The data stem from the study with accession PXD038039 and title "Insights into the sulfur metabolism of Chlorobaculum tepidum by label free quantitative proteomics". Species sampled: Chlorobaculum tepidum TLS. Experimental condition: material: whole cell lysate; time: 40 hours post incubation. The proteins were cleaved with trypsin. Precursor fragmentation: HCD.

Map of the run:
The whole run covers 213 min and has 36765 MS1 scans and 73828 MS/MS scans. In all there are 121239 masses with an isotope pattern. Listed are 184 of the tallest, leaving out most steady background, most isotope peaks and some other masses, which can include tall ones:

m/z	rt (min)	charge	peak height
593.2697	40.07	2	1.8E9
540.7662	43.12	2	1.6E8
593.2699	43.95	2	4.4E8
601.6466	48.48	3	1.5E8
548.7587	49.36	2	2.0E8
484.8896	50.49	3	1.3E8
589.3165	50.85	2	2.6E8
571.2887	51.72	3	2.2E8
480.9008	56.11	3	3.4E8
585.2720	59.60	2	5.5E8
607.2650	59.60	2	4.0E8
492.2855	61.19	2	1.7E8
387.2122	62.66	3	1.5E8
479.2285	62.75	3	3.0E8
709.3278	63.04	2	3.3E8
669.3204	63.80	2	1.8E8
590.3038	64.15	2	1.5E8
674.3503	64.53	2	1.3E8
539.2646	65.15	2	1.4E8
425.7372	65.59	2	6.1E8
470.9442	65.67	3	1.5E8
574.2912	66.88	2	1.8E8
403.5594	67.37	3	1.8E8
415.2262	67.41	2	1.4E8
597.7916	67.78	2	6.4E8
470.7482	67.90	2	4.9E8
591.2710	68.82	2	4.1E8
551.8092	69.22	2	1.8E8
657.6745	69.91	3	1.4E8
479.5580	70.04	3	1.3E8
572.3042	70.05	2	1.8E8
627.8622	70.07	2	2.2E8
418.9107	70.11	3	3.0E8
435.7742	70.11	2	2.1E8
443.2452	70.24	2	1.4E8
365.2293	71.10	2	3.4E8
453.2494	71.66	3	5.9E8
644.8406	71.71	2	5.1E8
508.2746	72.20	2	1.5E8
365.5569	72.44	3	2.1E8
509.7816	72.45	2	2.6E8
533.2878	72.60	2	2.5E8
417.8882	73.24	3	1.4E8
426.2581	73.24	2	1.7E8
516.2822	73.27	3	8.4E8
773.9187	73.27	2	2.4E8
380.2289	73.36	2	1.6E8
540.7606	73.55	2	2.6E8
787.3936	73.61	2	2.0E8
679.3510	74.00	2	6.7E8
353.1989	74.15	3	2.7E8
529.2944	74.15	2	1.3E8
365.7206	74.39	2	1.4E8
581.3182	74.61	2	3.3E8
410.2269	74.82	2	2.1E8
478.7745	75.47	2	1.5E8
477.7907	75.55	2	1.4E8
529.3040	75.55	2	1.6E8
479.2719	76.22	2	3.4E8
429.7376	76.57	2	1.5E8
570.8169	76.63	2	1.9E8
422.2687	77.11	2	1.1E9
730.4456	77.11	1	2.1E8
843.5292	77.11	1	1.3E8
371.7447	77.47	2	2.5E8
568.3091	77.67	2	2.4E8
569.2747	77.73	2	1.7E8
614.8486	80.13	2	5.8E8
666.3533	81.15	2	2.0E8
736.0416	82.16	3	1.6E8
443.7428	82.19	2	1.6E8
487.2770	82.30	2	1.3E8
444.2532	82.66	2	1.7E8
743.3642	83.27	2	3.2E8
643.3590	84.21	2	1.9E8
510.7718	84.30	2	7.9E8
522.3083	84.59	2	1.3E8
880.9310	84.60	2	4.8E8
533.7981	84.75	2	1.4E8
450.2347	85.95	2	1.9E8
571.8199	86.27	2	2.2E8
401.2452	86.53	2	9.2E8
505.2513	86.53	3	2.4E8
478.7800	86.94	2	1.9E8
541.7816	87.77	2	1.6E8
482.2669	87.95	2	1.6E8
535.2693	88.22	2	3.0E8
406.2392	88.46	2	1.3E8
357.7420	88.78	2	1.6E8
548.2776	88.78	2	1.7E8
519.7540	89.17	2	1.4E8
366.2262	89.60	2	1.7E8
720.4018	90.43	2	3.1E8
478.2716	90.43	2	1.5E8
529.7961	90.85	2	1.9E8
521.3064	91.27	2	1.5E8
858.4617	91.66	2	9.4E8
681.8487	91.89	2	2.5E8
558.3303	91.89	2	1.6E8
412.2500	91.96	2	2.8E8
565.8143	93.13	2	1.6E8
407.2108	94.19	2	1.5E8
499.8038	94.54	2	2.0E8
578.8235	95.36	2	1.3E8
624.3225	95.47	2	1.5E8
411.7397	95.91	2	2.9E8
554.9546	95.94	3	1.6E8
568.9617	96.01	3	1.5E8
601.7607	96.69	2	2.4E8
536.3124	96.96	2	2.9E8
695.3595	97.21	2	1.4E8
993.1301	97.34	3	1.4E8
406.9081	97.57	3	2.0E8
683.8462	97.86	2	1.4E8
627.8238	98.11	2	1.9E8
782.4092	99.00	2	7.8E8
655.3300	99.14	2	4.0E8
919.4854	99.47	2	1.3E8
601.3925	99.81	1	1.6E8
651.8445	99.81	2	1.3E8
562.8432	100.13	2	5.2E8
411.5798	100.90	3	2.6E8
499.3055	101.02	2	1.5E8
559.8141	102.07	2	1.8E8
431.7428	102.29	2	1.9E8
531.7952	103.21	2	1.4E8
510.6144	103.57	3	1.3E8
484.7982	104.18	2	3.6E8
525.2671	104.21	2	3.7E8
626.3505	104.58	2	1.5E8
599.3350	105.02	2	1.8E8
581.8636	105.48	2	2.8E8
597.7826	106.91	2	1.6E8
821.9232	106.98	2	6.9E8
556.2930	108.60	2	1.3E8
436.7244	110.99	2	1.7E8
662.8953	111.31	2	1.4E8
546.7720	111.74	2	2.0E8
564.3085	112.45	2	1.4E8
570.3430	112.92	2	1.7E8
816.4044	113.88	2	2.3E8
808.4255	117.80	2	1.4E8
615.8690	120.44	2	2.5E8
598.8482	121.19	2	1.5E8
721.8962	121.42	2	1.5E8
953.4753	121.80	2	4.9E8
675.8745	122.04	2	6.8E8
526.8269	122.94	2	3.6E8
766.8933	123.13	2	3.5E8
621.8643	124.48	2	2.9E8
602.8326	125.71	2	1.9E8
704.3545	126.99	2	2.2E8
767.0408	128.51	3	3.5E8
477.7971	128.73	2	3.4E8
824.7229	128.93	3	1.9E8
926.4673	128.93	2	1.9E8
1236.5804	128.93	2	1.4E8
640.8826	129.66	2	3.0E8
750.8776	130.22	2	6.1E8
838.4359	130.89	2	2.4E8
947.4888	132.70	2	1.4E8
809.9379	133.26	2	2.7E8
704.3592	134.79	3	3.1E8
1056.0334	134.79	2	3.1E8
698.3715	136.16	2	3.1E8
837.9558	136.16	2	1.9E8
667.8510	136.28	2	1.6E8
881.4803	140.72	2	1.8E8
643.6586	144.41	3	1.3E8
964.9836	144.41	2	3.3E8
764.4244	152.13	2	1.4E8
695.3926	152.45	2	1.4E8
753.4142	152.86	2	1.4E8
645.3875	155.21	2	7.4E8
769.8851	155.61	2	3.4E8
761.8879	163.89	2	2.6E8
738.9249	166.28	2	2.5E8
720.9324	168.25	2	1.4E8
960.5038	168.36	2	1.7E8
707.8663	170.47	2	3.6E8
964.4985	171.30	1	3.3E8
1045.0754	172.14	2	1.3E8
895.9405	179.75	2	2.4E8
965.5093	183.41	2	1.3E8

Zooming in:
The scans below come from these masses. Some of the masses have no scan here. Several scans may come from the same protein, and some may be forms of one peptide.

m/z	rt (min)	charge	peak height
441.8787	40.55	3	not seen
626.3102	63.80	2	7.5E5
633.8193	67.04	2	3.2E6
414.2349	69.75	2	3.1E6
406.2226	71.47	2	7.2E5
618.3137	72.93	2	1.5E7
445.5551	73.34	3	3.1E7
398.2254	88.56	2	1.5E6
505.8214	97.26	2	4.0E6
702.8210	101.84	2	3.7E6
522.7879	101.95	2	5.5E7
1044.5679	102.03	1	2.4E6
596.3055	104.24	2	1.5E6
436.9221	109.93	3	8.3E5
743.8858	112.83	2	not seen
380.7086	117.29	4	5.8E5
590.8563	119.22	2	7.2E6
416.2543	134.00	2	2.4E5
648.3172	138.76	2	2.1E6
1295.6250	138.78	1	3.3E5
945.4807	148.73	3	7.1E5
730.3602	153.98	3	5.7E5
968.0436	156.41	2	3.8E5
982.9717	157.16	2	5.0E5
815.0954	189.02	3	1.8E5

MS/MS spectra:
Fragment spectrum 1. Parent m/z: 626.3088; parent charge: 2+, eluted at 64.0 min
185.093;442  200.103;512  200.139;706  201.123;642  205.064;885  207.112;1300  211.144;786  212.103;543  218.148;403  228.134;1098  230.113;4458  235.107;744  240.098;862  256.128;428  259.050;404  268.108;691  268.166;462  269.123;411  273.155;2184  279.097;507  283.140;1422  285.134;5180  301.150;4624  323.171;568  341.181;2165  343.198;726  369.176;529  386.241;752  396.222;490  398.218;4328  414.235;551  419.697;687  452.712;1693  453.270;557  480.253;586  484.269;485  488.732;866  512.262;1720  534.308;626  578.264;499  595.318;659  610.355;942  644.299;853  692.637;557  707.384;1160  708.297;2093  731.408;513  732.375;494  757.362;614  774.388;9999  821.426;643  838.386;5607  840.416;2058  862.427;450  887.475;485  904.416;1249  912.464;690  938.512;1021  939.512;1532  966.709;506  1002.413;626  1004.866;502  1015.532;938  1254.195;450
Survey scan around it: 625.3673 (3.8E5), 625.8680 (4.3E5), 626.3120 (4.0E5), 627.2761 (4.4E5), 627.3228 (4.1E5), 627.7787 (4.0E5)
Ions assigned: 838.386 [y6]; 419.697 [y6++]; 230.113 [b3]; 301.150 [b4]; 414.235 [b5]; 774.388 [y6-CH4SO]; 887.475 [y7-CH4SO]; 1015.532 [y9-CH4SO]; 212.103 [b3-H2O]; 283.140 [b4-H2O]; 396.222 [b5-H2O]; 912.464 [b9-H2O]; 273.155 [a4]; 386.241 [a5]; 200.103 [internal-AGA]
First choice: TAGAIPYQQM(+15.99)R
Match probability: 90%

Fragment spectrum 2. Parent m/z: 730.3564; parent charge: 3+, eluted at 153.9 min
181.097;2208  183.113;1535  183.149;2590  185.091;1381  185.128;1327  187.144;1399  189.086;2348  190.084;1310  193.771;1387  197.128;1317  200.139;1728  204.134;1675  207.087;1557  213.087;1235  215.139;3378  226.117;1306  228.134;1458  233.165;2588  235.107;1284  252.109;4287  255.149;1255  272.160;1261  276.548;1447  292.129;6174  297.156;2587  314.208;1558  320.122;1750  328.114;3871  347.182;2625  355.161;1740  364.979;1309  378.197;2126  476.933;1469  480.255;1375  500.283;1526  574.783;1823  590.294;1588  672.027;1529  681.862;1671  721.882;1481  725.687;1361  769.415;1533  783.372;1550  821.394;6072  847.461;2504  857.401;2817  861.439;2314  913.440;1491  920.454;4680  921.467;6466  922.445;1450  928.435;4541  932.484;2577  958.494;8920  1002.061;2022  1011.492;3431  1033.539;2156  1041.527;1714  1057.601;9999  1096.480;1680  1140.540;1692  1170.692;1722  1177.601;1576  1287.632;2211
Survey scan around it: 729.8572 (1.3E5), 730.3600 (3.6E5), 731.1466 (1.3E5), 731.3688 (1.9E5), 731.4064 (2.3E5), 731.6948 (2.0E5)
Ions assigned: 204.134 [y2]; 378.197 [y4]; 857.401 [y9]; 928.435 [y10]; 1041.527 [y11]; 252.109 [b2]; 783.372 [b7]; 1011.492 [b9]; 574.783 [b10++]; 347.182 [b3-H2O]
First choice: HNIGFDVIDHLAGSSTFSSGK
Match probability: 90%

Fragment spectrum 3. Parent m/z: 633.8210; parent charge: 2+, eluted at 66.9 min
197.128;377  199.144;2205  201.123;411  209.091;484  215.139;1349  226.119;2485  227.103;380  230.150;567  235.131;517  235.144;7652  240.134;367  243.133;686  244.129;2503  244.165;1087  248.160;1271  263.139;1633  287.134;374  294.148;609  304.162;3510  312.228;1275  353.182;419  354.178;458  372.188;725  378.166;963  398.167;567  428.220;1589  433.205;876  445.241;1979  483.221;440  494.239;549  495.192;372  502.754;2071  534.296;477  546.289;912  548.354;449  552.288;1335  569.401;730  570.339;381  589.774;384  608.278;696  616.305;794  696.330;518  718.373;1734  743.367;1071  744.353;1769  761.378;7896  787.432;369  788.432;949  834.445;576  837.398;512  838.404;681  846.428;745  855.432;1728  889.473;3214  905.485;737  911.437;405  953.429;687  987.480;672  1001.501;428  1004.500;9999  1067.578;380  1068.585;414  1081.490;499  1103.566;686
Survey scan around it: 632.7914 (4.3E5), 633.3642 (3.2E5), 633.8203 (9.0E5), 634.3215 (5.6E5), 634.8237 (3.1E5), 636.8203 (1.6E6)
Ions assigned: 304.162 [y2]; 433.205 [y3]; 546.289 [y4]; 761.378 [y6]; 889.473 [y7]; 445.241 [y7++]; 1004.500 [y8]; 502.754 [y8++]; 1103.566 [y9]; 552.288 [y9++]; 263.139 [b2]; 378.166 [b3]; 287.134 [y2-NH3]; 743.367 [y6-H2O]; 744.353 [y6-NH3]; 372.188 [y6-H2O++]; 987.480 [y8-NH3]; 494.239 [y8-NH3++]; 616.305 [b5-H2O]; 235.144 [a2]; 201.123 [internal-SL]; 215.139 [internal-LE-CO]; 243.133 [internal-LE]; 244.129 [internal-DK]
First choice: YVDKQSLEER
Match probability: 99%

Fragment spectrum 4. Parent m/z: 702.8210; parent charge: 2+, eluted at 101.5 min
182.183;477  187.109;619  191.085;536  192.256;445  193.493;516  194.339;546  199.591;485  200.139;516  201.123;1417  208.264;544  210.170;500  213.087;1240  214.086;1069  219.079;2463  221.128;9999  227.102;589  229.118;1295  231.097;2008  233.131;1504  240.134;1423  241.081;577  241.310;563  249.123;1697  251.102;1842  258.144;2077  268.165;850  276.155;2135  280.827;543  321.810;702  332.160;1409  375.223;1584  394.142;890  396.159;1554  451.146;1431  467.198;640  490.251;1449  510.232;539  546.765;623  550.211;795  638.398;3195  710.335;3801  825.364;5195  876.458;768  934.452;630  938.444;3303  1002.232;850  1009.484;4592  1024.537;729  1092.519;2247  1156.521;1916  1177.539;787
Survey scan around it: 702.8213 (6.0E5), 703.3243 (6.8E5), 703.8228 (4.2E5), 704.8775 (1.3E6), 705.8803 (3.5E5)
Ions assigned: 276.155 [y2]; 375.223 [y3]; 490.251 [y4]; 710.335 [y6]; 825.364 [y7]; 938.444 [y8]; 1009.484 [y9]; 1156.521 [y10]; 249.123 [b2]; 396.159 [b3]; 467.198 [b4]; 258.144 [y2-H2O]; 1092.519 [y10-CH4SO]; 332.160 [b3-CH4SO]; 221.128 [a2]; 191.085 [internal-M(+15.99)A-CO]; 201.123 [internal-LD-CO]; 219.079 [internal-M(+15.99)A]; 229.118 [internal-LD]; 451.146 [internal-DGYD]
First choice: TFM(+15.99)ALDGYDVEK
Match probability: 99%

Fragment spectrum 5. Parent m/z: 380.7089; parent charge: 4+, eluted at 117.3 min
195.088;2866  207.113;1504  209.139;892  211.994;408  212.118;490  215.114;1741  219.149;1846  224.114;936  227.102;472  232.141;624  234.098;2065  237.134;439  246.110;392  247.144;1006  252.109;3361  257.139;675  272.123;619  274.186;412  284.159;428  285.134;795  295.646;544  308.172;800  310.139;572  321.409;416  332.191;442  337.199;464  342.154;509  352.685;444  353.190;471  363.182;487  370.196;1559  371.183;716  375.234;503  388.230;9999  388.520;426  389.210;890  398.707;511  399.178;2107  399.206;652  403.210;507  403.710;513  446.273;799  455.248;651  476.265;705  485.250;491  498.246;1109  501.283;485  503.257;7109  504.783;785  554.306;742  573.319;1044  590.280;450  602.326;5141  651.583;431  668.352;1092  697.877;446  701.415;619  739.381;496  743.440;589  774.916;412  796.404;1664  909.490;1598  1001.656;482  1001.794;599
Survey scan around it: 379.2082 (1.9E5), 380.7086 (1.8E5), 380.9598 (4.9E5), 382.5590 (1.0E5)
Ions assigned: 232.141 [y2]; 388.230 [y4]; 503.257 [y5]; 602.326 [y6]; 739.381 [y7]; 370.196 [y7++]; 796.404 [y8]; 398.707 [y8++]; 909.490 [y9]; 455.248 [y9++]; 504.783 [y10++]; 215.114 [y2-NH3]; 485.250 [y5-H2O]; 195.088 [internal-GH]; 209.139 [internal-HV-CO]; 219.149 [internal-FV-CO]; 237.134 [internal-HV]; 247.144 [internal-FV]; 252.109 [internal-GGH]; 257.139 [internal-HF-CO]; 272.123 [internal-VDG]; 285.134 [internal-HF]; 308.172 [internal-LGH]; 342.154 [internal-GHF]; 399.178 [internal-GGHF]
First choice: LGGHFVLGHVDGVGR
Match probability: 99%

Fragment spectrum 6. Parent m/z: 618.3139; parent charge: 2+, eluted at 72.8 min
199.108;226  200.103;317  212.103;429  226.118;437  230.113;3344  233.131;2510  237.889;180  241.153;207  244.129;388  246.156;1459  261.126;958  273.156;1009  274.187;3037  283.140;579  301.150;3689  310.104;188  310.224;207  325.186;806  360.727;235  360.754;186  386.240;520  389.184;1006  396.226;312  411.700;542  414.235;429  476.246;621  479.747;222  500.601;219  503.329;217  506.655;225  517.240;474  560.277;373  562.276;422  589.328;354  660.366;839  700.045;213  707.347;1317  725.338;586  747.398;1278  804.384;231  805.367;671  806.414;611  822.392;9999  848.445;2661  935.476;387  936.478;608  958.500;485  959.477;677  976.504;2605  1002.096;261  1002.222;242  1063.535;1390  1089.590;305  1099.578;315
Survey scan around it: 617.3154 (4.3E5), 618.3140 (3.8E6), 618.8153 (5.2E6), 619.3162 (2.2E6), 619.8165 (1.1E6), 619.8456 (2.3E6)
Compared with scan 1, the neutral mass is about 15.99 Da lighter. Shared peaks include scan 1's b3, b4 and b5. Shifted by that mass, divided by the ion's charge: that scan's y6 to 822.392, y6++ to 411.700.
Ions assigned: 562.276 [y4]; 725.338 [y5]; 822.392 [y6]; 411.700 [y6++]; 935.476 [y7]; 1063.535 [y9]; 230.113 [b3]; 301.150 [b4]; 414.235 [b5]; 805.367 [y6-NH3]; 212.103 [b3-H2O]; 283.140 [b4-H2O]; 396.226 [b5-H2O]; 273.156 [a4]; 386.240 [a5]; 200.103 [internal-AGA]; 517.240 [internal-PYQQ]
First choice: TAGAIPYQQMR
Match probability: 99%
Likely interfering peptide: M(+15.99)LQTSAISDVR, 2+, precursor 618.82. Ions: 261.126 [b2]; 274.187 [y2]; 389.184 [b3]; 476.246 [y4]; 589.328 [y5]; 660.366 [y6]; 747.398 [y7]; 848.445 [y8]; 976.504 [y9]; 1089.590 [y10]

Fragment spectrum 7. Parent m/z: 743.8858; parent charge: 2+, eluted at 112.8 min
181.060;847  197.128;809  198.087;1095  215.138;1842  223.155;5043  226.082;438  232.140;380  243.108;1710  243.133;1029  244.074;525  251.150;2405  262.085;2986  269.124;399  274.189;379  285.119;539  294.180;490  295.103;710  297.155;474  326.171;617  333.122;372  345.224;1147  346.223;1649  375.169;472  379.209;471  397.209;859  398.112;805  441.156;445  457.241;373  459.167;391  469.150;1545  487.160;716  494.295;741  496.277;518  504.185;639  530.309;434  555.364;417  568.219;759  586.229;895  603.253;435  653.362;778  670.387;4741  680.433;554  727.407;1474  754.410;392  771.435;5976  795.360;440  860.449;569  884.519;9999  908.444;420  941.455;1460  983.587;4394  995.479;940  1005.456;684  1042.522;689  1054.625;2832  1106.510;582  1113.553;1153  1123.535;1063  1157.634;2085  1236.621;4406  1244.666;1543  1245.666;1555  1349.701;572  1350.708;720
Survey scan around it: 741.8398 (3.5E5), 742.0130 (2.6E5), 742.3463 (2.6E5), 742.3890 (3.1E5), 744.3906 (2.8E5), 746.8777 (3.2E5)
Ions assigned: 795.360 [y7]; 908.444 [y8]; 995.479 [y9]; 1123.535 [y10]; 1236.621 [y11]; 1349.701 [y12]; 251.150 [b2]; 1106.510 [y10-NH3]; 346.223 [b3-H2O]; 223.155 [a2]; 1350.708 [y12 isotope]
First choice: HIIQSLGSEEFAR
Match probability: 99%

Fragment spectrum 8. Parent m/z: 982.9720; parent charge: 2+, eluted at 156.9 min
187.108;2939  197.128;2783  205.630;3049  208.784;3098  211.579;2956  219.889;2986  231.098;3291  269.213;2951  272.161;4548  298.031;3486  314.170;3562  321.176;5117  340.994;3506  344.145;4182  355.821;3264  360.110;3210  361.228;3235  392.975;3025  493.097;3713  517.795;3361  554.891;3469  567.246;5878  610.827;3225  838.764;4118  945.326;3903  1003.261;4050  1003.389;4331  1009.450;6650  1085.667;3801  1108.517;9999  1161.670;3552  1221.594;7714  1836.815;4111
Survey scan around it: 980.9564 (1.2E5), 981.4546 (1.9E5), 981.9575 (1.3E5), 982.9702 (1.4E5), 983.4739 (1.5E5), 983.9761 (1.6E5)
Ions assigned: 321.176 [y3]; 567.246 [y5]; 1009.450 [y9]; 1108.517 [y10]; 1221.594 [y11]; 272.161 [b3]; 314.170 [internal-VDV]; 344.145 [internal-DDL]
First choice: GLTEDDLLVDVEVMDSSK
Match probability: 90%

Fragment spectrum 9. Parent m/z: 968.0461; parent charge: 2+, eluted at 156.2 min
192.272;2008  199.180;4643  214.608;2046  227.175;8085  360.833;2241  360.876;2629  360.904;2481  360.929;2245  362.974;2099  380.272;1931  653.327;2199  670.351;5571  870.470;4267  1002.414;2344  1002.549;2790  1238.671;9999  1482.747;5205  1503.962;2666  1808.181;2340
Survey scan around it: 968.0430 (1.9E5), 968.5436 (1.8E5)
Ions assigned: 670.351 [y6]; 870.470 [y8]; 1238.671 [y12]; 1482.747 [y14]; 227.175 [b2]; 653.327 [y6-NH3]; 199.180 [a2]
First choice: LLILDEPTAVLSPPETAR
Match probability: 90%

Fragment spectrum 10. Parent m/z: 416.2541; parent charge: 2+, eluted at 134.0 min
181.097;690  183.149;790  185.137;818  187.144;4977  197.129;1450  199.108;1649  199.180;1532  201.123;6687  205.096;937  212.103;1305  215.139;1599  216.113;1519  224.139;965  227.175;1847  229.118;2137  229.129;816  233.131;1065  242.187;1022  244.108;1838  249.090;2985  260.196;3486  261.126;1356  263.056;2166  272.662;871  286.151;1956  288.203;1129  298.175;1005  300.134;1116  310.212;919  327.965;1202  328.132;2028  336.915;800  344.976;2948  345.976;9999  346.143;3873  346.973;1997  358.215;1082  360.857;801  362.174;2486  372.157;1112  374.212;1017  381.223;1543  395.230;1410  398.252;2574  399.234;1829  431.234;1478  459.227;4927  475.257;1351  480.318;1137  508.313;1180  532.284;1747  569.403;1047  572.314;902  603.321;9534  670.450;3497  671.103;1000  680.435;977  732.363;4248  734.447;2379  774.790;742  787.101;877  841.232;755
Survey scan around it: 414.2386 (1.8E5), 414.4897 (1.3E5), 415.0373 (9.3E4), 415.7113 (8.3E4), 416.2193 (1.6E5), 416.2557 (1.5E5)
Ions assigned: none
First choice: not identified

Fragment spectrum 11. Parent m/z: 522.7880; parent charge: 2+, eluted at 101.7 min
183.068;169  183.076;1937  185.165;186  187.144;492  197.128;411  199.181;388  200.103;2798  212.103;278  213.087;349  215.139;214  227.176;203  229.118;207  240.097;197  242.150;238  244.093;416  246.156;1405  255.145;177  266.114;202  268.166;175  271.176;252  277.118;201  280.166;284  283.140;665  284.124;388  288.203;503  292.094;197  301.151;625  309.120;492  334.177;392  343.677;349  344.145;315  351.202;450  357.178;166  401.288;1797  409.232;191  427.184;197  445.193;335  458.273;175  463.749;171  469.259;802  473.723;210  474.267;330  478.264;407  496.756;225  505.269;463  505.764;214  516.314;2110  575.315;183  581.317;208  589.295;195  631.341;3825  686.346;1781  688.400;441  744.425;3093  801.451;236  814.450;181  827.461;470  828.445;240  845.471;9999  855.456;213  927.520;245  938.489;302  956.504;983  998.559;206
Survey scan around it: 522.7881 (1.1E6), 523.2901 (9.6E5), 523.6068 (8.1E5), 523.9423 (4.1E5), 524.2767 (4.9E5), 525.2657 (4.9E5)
Ions assigned: 288.203 [y2]; 401.288 [y3]; 516.314 [y4]; 631.341 [y5]; 744.425 [y6]; 845.471 [y7]; 200.103 [b2]; 301.151 [b3]; 271.176 [y2-NH3]; 827.461 [y7-H2O]; 828.445 [y7-NH3]; 956.504 [y8-NH3]; 478.264 [y8-H2O++]; 183.076 [b2-NH3]; 283.140 [b3-H2O]; 284.124 [b3-NH3]; 187.144 [internal-TL-CO]; 197.128 [internal-TL-H2O]; 199.181 [internal-LI-CO]; 215.139 [internal-TL]; 227.176 [internal-LI]; 229.118 [internal-LD]; 344.145 [internal-LDD]; 445.193 [internal-TLDD]
First choice: AQTLDDLIR
Match probability: 99%

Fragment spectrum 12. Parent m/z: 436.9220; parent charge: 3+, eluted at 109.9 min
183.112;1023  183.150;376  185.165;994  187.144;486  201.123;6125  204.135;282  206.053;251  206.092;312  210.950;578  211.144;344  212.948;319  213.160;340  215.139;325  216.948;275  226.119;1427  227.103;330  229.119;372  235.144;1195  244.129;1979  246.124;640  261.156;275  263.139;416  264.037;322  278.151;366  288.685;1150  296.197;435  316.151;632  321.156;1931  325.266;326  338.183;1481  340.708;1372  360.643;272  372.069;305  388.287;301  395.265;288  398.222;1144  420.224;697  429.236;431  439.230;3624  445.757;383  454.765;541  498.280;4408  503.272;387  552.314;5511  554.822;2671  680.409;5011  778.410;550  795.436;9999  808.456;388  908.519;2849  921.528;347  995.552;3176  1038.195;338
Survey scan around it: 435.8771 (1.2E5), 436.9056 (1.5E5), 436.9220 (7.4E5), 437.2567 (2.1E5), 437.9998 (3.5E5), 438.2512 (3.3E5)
Ions assigned: 338.183 [y2]; 439.230 [y3]; 552.314 [y4]; 680.409 [y5]; 340.708 [y5++]; 795.436 [y6]; 398.222 [y6++]; 908.519 [y7]; 454.765 [y7++]; 995.552 [y8]; 498.280 [y8++]; 554.822 [y9++]; 201.123 [b2]; 321.156 [y2-NH3]; 778.410 [y6-NH3]; 445.757 [y7-H2O++]; 183.112 [b2-H2O]; 296.197 [b3-H2O]; 185.165 [internal-VL-CO]; 187.144 [internal-LT-CO]; 213.160 [internal-VL]; 215.139 [internal-LT]; 229.119 [internal-ID]; 244.129 [internal-DK]; 316.151 [internal-SID]; 429.236 [internal-LSID]
First choice: TVLSIDKLTYR
Match probability: 99%

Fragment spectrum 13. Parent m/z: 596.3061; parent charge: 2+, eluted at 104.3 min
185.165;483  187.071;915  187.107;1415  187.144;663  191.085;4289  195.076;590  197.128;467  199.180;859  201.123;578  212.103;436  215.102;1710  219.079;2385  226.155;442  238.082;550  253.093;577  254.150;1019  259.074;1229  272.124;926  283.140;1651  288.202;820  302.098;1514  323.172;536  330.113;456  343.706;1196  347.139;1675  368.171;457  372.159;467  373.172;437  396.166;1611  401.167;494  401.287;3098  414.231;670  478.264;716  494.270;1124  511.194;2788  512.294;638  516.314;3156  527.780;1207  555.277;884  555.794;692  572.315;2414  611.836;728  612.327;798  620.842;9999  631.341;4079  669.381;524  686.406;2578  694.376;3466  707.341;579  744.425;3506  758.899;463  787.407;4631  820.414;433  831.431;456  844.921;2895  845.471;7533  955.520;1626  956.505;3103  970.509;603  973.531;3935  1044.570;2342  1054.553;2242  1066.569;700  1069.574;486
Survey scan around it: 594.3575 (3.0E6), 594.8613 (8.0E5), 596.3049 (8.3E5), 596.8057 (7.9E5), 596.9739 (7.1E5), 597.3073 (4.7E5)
Against scan 11, the neutral mass is about 147.04 Da heavier. Recurring here: that scan's y2, y3, y4, y5, y6 and y7. Shifted by that mass: that scan's b2 to 347.139 (b3 here).
Ions assigned: 288.202 [y2]; 401.287 [y3]; 516.314 [y4]; 631.341 [y5]; 744.425 [y6]; 845.471 [y7]; 973.531 [y8]; 1044.570 [y9]; 219.079 [b2]; 347.139 [b3]; 414.231 [y7-H2O++]; 955.520 [y8-H2O]; 956.505 [y8-NH3]; 478.264 [y8-H2O++]; 283.140 [b3-CH4SO]; 330.113 [b3-NH3]; 191.085 [a2]
First choice: M(+15.99)AQTLDDLIR
Match probability: 99%

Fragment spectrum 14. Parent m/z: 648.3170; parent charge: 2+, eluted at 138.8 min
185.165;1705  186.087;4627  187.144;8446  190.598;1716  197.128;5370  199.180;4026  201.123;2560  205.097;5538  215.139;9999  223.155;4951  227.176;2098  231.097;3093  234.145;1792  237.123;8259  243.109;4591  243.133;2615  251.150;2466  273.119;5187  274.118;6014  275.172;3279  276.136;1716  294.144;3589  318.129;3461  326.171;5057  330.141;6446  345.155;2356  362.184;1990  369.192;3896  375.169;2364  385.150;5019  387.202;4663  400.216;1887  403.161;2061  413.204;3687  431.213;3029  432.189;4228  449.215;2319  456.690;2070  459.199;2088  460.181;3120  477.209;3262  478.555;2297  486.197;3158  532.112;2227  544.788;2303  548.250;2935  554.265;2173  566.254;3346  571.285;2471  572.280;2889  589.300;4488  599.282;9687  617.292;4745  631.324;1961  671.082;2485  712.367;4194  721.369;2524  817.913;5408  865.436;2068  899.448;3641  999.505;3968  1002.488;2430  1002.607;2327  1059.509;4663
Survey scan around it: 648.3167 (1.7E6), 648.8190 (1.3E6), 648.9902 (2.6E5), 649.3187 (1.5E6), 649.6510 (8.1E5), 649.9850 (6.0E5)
Ions assigned: 237.123 [y2]; 294.144 [y3]; 566.254 [y6]; 215.139 [b2]; 431.213 [b4]; 617.292 [b5]; 1002.488 [b9]; 1059.509 [b10]; 276.136 [y3-H2O]; 548.250 [y6-H2O]; 197.128 [b2-H2O]; 326.171 [b3-H2O]; 413.204 [b4-H2O]; 599.282 [b5-H2O]; 712.367 [b6-H2O]; 187.144 [a2]; 589.300 [a5]; 243.109 [internal-GQG]; 273.119 [internal-SGQ]; 318.129 [internal-TES]; 330.141 [internal-SGQG]; 369.192 [internal-SWL-H2O]; 385.150 [internal-ESW-H2O]; 387.202 [internal-SWL]; 403.161 [internal-ESW]
First choice: ITESWLSGQGFA
Match probability: 99%

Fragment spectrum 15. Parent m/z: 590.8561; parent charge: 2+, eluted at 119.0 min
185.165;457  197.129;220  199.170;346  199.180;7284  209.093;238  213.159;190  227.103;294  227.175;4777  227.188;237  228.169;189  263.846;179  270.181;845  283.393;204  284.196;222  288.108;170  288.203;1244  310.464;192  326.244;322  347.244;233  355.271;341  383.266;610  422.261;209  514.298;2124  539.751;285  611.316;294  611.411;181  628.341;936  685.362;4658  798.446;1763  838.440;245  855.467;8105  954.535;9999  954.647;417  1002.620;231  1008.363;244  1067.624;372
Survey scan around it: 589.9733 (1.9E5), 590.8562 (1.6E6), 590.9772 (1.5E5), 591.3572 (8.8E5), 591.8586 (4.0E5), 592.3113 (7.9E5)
Ions assigned: 288.203 [y2]; 514.298 [y4]; 628.341 [y5]; 685.362 [y6]; 798.446 [y7]; 855.467 [y8]; 954.535 [y9]; 1067.624 [y10]; 227.175 [b2]; 326.244 [b3]; 383.266 [b4]; 611.316 [y5-NH3]; 838.440 [y8-NH3]; 199.180 [a2]; 355.271 [a4]; 185.165 [internal-IV-CO]; 209.093 [internal-PE-H2O]; 213.159 [internal-IV]; 227.103 [internal-PE]; 270.181 [internal-IVG]
First choice: LIVGLGNPELR
Match probability: 99%

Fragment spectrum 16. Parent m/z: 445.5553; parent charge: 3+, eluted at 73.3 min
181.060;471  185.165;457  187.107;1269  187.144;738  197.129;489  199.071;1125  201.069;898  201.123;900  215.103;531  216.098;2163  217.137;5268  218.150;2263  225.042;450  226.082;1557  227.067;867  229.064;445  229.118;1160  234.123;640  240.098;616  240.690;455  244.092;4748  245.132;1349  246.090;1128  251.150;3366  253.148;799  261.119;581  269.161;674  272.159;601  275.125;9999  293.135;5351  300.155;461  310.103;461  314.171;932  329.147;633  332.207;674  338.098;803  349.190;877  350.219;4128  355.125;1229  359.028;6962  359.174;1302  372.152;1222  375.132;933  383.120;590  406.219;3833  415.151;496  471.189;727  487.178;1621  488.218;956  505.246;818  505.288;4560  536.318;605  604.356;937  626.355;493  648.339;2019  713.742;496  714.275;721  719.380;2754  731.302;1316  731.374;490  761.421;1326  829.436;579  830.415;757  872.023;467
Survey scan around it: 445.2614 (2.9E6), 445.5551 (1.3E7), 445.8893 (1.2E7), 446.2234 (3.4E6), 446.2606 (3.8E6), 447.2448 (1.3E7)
Ions assigned: 293.135 [y2]; 406.219 [y3]; 505.288 [y4]; 253.148 [y4++]; 604.356 [y5]; 719.380 [y6]; 245.132 [b2]; 359.174 [b3]; 488.218 [b4]; 731.302 [b6]; 275.125 [y2-H2O]; 829.436 [y7-H2O]; 830.415 [y7-NH3]; 471.189 [b4-NH3]; 714.275 [b6-NH3]; 217.137 [a2]; 314.171 [internal-DVV]; 350.219 [internal-VIH]; 372.152 [internal-NEQ]; 375.132 [internal-MNE]; 487.178 [internal-NEQD]
First choice: LMNEQDVVIHH
Match probability: 99%

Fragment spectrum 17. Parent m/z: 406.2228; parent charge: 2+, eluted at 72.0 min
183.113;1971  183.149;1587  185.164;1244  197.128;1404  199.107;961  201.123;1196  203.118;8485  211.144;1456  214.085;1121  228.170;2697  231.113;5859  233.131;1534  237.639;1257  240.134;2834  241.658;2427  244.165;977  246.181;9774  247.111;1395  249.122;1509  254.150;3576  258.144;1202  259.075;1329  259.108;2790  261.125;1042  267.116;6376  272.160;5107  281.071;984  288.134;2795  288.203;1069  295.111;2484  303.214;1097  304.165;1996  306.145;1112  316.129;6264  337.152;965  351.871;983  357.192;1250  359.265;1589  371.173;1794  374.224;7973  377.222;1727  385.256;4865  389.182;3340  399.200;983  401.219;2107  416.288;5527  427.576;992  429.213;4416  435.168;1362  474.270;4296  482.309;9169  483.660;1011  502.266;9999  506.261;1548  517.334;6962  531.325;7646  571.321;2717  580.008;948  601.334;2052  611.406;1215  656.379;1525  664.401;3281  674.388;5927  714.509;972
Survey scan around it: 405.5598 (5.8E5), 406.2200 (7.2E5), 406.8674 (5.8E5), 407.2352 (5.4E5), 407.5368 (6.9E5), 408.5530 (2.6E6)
Ions assigned: 246.181 [y2]; 359.265 [y3]; 416.288 [y4]; 517.334 [y5]; 664.401 [y6]; 295.111 [b2]; 228.170 [y2-H2O]; 231.113 [b2-CH4SO]; 389.182 [b4-CH4SO]; 435.168 [b4-H2O]; 502.266 [b5-CH4SO]; 601.334 [b6-CH4SO]; 267.116 [a2]; 374.224 [precursor-CH4SO++]
First choice: M(+15.99)FTGIVK
Match probability: 99%

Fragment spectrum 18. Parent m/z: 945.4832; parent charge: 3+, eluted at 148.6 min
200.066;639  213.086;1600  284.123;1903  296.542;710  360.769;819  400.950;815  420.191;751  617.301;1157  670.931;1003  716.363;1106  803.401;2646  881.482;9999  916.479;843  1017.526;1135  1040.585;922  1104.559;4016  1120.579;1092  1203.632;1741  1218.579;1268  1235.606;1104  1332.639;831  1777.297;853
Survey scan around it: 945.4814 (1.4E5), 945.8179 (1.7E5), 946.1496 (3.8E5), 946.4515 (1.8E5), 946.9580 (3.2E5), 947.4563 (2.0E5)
Ions assigned: 617.301 [y5]; 716.363 [y6]; 803.401 [y7]; 916.479 [y8]; 1017.526 [y9]; 1104.559 [y10]; 1203.632 [y11]; 1120.579 [b10]; 1235.606 [b11]; 1332.639 [b12]; 1218.579 [b11-NH3]; 213.086 [internal-DP]; 284.123 [internal-PDA]
First choice: QLSQQHGLEVDPDALVSTLSVGEQQR
Match probability: 90%

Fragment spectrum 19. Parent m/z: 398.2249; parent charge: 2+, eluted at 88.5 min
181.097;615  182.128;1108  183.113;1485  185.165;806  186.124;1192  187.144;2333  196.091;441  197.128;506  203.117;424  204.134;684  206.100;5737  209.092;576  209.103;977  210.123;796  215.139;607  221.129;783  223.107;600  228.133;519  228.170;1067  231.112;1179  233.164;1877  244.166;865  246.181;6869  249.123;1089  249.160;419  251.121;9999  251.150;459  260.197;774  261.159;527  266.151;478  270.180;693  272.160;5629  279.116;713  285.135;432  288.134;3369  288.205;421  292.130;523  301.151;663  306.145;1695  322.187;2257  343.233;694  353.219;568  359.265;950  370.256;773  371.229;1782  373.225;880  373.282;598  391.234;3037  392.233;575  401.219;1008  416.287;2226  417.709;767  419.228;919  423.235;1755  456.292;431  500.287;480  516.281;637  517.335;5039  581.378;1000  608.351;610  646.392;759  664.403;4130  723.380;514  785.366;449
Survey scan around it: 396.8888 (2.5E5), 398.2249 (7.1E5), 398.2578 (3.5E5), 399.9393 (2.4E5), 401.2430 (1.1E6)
Relative to scan 17, the neutral mass is about 16.00 Da lighter. The peaks in common include scan 17's y2, y3, y4, y5 and y6. Moved by the same mass: that scan's b2 to 279.116.
Ions assigned: 246.181 [y2]; 359.265 [y3]; 416.287 [y4]; 517.335 [y5]; 664.403 [y6]; 279.116 [b2]; 228.170 [y2-H2O]; 646.392 [y6-H2O]; 251.121 [a2]; 270.180 [internal-GIV]; 272.160 [internal-TGI]; 288.134 [internal-FTG-H2O]; 306.145 [internal-FTG]; 371.229 [internal-TGIV]; 419.228 [internal-FTGI]
First choice: MFTGIVK
Match probability: 99%

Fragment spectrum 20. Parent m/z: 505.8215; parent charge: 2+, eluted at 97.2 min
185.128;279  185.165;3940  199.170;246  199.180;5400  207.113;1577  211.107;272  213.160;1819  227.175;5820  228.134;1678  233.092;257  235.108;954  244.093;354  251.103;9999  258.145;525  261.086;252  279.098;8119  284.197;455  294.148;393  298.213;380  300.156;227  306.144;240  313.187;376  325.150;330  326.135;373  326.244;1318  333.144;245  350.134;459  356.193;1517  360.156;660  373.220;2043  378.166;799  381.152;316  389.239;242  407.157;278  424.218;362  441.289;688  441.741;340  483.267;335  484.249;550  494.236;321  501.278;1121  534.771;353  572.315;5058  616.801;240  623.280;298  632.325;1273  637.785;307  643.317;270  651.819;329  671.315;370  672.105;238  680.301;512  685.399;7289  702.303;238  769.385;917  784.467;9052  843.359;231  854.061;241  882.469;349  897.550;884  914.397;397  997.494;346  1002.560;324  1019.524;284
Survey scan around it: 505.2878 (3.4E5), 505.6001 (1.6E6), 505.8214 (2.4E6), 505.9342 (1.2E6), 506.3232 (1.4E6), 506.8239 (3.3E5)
Ions assigned: 373.220 [y3]; 501.278 [y4]; 572.315 [y5]; 685.399 [y6]; 784.467 [y7]; 897.550 [y8]; 227.175 [b2]; 326.244 [b3]; 356.193 [y3-NH3]; 483.267 [y4-H2O]; 484.249 [y4-NH3]; 199.180 [a2]; 185.128 [internal-LA]; 313.187 [internal-LAQ]
First choice: LLVLAQPTR
Match probability: 99%
Likely interfering peptide: VLAYADLHGADLEK, 3+, precursor 505.60. Ions: 213.160 [b2]; 284.197 [b3]; 389.239 [y3]; 632.325 [y6]; 769.385 [y7]; 882.469 [y8]; 997.494 [y9]

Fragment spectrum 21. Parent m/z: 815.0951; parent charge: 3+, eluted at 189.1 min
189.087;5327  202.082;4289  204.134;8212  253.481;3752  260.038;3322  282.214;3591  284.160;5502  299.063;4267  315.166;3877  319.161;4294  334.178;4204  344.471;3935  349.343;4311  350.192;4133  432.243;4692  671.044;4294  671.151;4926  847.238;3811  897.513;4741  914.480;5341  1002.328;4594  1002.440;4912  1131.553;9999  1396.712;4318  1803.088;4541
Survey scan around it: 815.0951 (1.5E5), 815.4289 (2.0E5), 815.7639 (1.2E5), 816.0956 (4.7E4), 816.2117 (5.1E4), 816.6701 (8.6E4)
Ions assigned: 204.134 [y2]; 319.161 [y3]; 432.243 [y4]; 1131.553 [y11]; 914.480 [y17++]; 189.087 [b2]; 284.160 [b3-H2O]; 315.166 [internal-LSN]; 334.178 [internal-IYG]
First choice: STLSNIIYGLLHPDSGTIEIDGK
Match probability: 90%

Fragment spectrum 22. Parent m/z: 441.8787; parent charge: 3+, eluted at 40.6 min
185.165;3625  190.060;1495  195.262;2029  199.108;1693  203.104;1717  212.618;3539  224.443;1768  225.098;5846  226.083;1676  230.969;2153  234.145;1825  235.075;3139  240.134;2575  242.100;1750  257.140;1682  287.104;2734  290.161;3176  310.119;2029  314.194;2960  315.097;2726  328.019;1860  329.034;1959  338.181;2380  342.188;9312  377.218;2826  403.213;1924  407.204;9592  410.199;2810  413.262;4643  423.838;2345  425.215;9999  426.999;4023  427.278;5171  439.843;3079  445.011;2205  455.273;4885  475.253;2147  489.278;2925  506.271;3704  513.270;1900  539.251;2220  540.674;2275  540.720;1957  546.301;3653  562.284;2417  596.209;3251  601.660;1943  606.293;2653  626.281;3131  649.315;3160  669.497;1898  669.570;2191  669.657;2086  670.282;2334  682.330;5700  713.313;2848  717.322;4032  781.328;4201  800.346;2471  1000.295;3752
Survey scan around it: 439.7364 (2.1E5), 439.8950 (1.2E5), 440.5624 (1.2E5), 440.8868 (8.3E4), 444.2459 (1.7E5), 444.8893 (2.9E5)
Ions assigned: 234.145 [y2]; 539.251 [y5]; 626.281 [y6]; 713.313 [y7]; 800.346 [y8]; 225.098 [b2]; 338.181 [b3]; 425.215 [b4]; 475.253 [y5-CH4SO]; 562.284 [y6-CH4SO]; 649.315 [y7-CH4SO]; 407.204 [b4-H2O]; 506.271 [b5-H2O]
First choice: HSLSVSSSM(+15.99)SASK
Match probability: 99%

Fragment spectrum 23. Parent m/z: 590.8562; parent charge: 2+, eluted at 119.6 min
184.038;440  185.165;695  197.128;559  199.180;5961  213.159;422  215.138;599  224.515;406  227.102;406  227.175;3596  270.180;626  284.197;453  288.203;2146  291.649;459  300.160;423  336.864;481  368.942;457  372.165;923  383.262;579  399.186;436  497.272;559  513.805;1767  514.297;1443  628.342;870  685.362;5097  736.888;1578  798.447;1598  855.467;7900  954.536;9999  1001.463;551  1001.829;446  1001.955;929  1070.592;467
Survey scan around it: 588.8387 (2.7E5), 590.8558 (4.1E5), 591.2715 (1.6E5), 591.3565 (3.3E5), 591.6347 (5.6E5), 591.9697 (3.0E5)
The same precursor as scan 15. Shared peaks include scan 15's b4, y2, y4, y5, y6, y7, y8 and y9.
Ions assigned: 288.203 [y2]; 514.297 [y4]; 628.342 [y5]; 685.362 [y6]; 798.447 [y7]; 855.467 [y8]; 954.536 [y9]; 227.175 [b2]; 383.262 [b4]; 497.272 [y4-NH3]; 199.180 [a2]; 185.165 [internal-IV-CO]; 213.159 [internal-IV]; 227.102 [internal-PE]; 270.180 [internal-IVG]
First choice: LIVGLGNPELR
Match probability: 99%

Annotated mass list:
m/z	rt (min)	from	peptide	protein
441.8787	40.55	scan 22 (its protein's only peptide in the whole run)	HSLSVSSSM(+15.99)SASK	rpmH (rests on one peptide)
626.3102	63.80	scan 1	TAGAIPYQQM(+15.99)R	trx1
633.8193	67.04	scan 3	YVDKQSLEER	dsrF
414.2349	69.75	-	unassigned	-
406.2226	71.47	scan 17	M(+15.99)FTGIVK	ribE
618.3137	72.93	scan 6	TAGAIPYQQMR	trx1
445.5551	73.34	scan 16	LMNEQDVVIHH	dsrF
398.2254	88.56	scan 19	MFTGIVK	ribE
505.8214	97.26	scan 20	LLVLAQPTR	ABC transporter, ATP-binding protein (Q4W545)
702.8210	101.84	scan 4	TFM(+15.99)ALDGYDVEK	dsrF
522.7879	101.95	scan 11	AQTLDDLIR	trx1
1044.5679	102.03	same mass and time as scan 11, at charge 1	AQTLDDLIR	trx1
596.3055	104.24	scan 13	M(+15.99)AQTLDDLIR	trx1
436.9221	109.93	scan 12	TVLSIDKLTYR	ABC transporter, ATP-binding protein (Q4W545)
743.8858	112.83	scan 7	HIIQSLGSEEFAR	pth
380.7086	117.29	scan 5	LGGHFVLGHVDGVGR	ribE
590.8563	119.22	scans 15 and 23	LIVGLGNPELR	pth
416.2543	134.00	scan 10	unassigned	-
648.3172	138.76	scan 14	ITESWLSGQGFA	ribE
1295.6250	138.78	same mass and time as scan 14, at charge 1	ITESWLSGQGFA	ribE
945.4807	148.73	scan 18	QLSQQHGLEVDPDALVSTLSVGEQQR	ABC transporter, ATP-binding protein (Q4W545)
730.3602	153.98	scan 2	HNIGFDVIDHLAGSSTFSSGK	pth
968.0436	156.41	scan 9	LLILDEPTAVLSPPETAR	ABC transporter, ATP-binding protein (Q4W545)
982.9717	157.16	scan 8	GLTEDDLLVDVEVMDSSK	dsrF
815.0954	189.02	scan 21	STLSNIIYGLLHPDSGTIEIDGK	ABC transporter, ATP-binding protein (Q4W545)

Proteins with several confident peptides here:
- Scans 1, 6, 11 and 13: 3 peptides of Thioredoxin 1 (trx1, Q8KEA4). These scans cover residues 1-10 and 83-93 of its 101 residues.
- Scans 2, 7, 15 and 23: 3 peptides of Peptidyl-tRNA hydrolase (pth, Q8KD05). These scans cover residues 3-13, 19-39 and 114-126 of its 187 residues.
- Scans 3, 4, 8 and 16: 4 peptides of DsrF protein (dsrF, Q8KE36). These scans cover residues 70-81, 83-110 and 114-124 of its 124 residues.
- Scans 5, 14, 17 and 19: 3 peptides of Riboflavin synthase (ribE, Q8KED3). These scans cover residues 1-7, 95-109 and 208-219 of its 219 residues.
- Scans 9, 12, 18, 20 and 21: 5 peptides of ABC transporter, ATP-binding protein (CT1197.1, Q4W545). These scans cover residues 44-66, 122-147, 160-177, 254-264 and 426-434 of its 511 residues.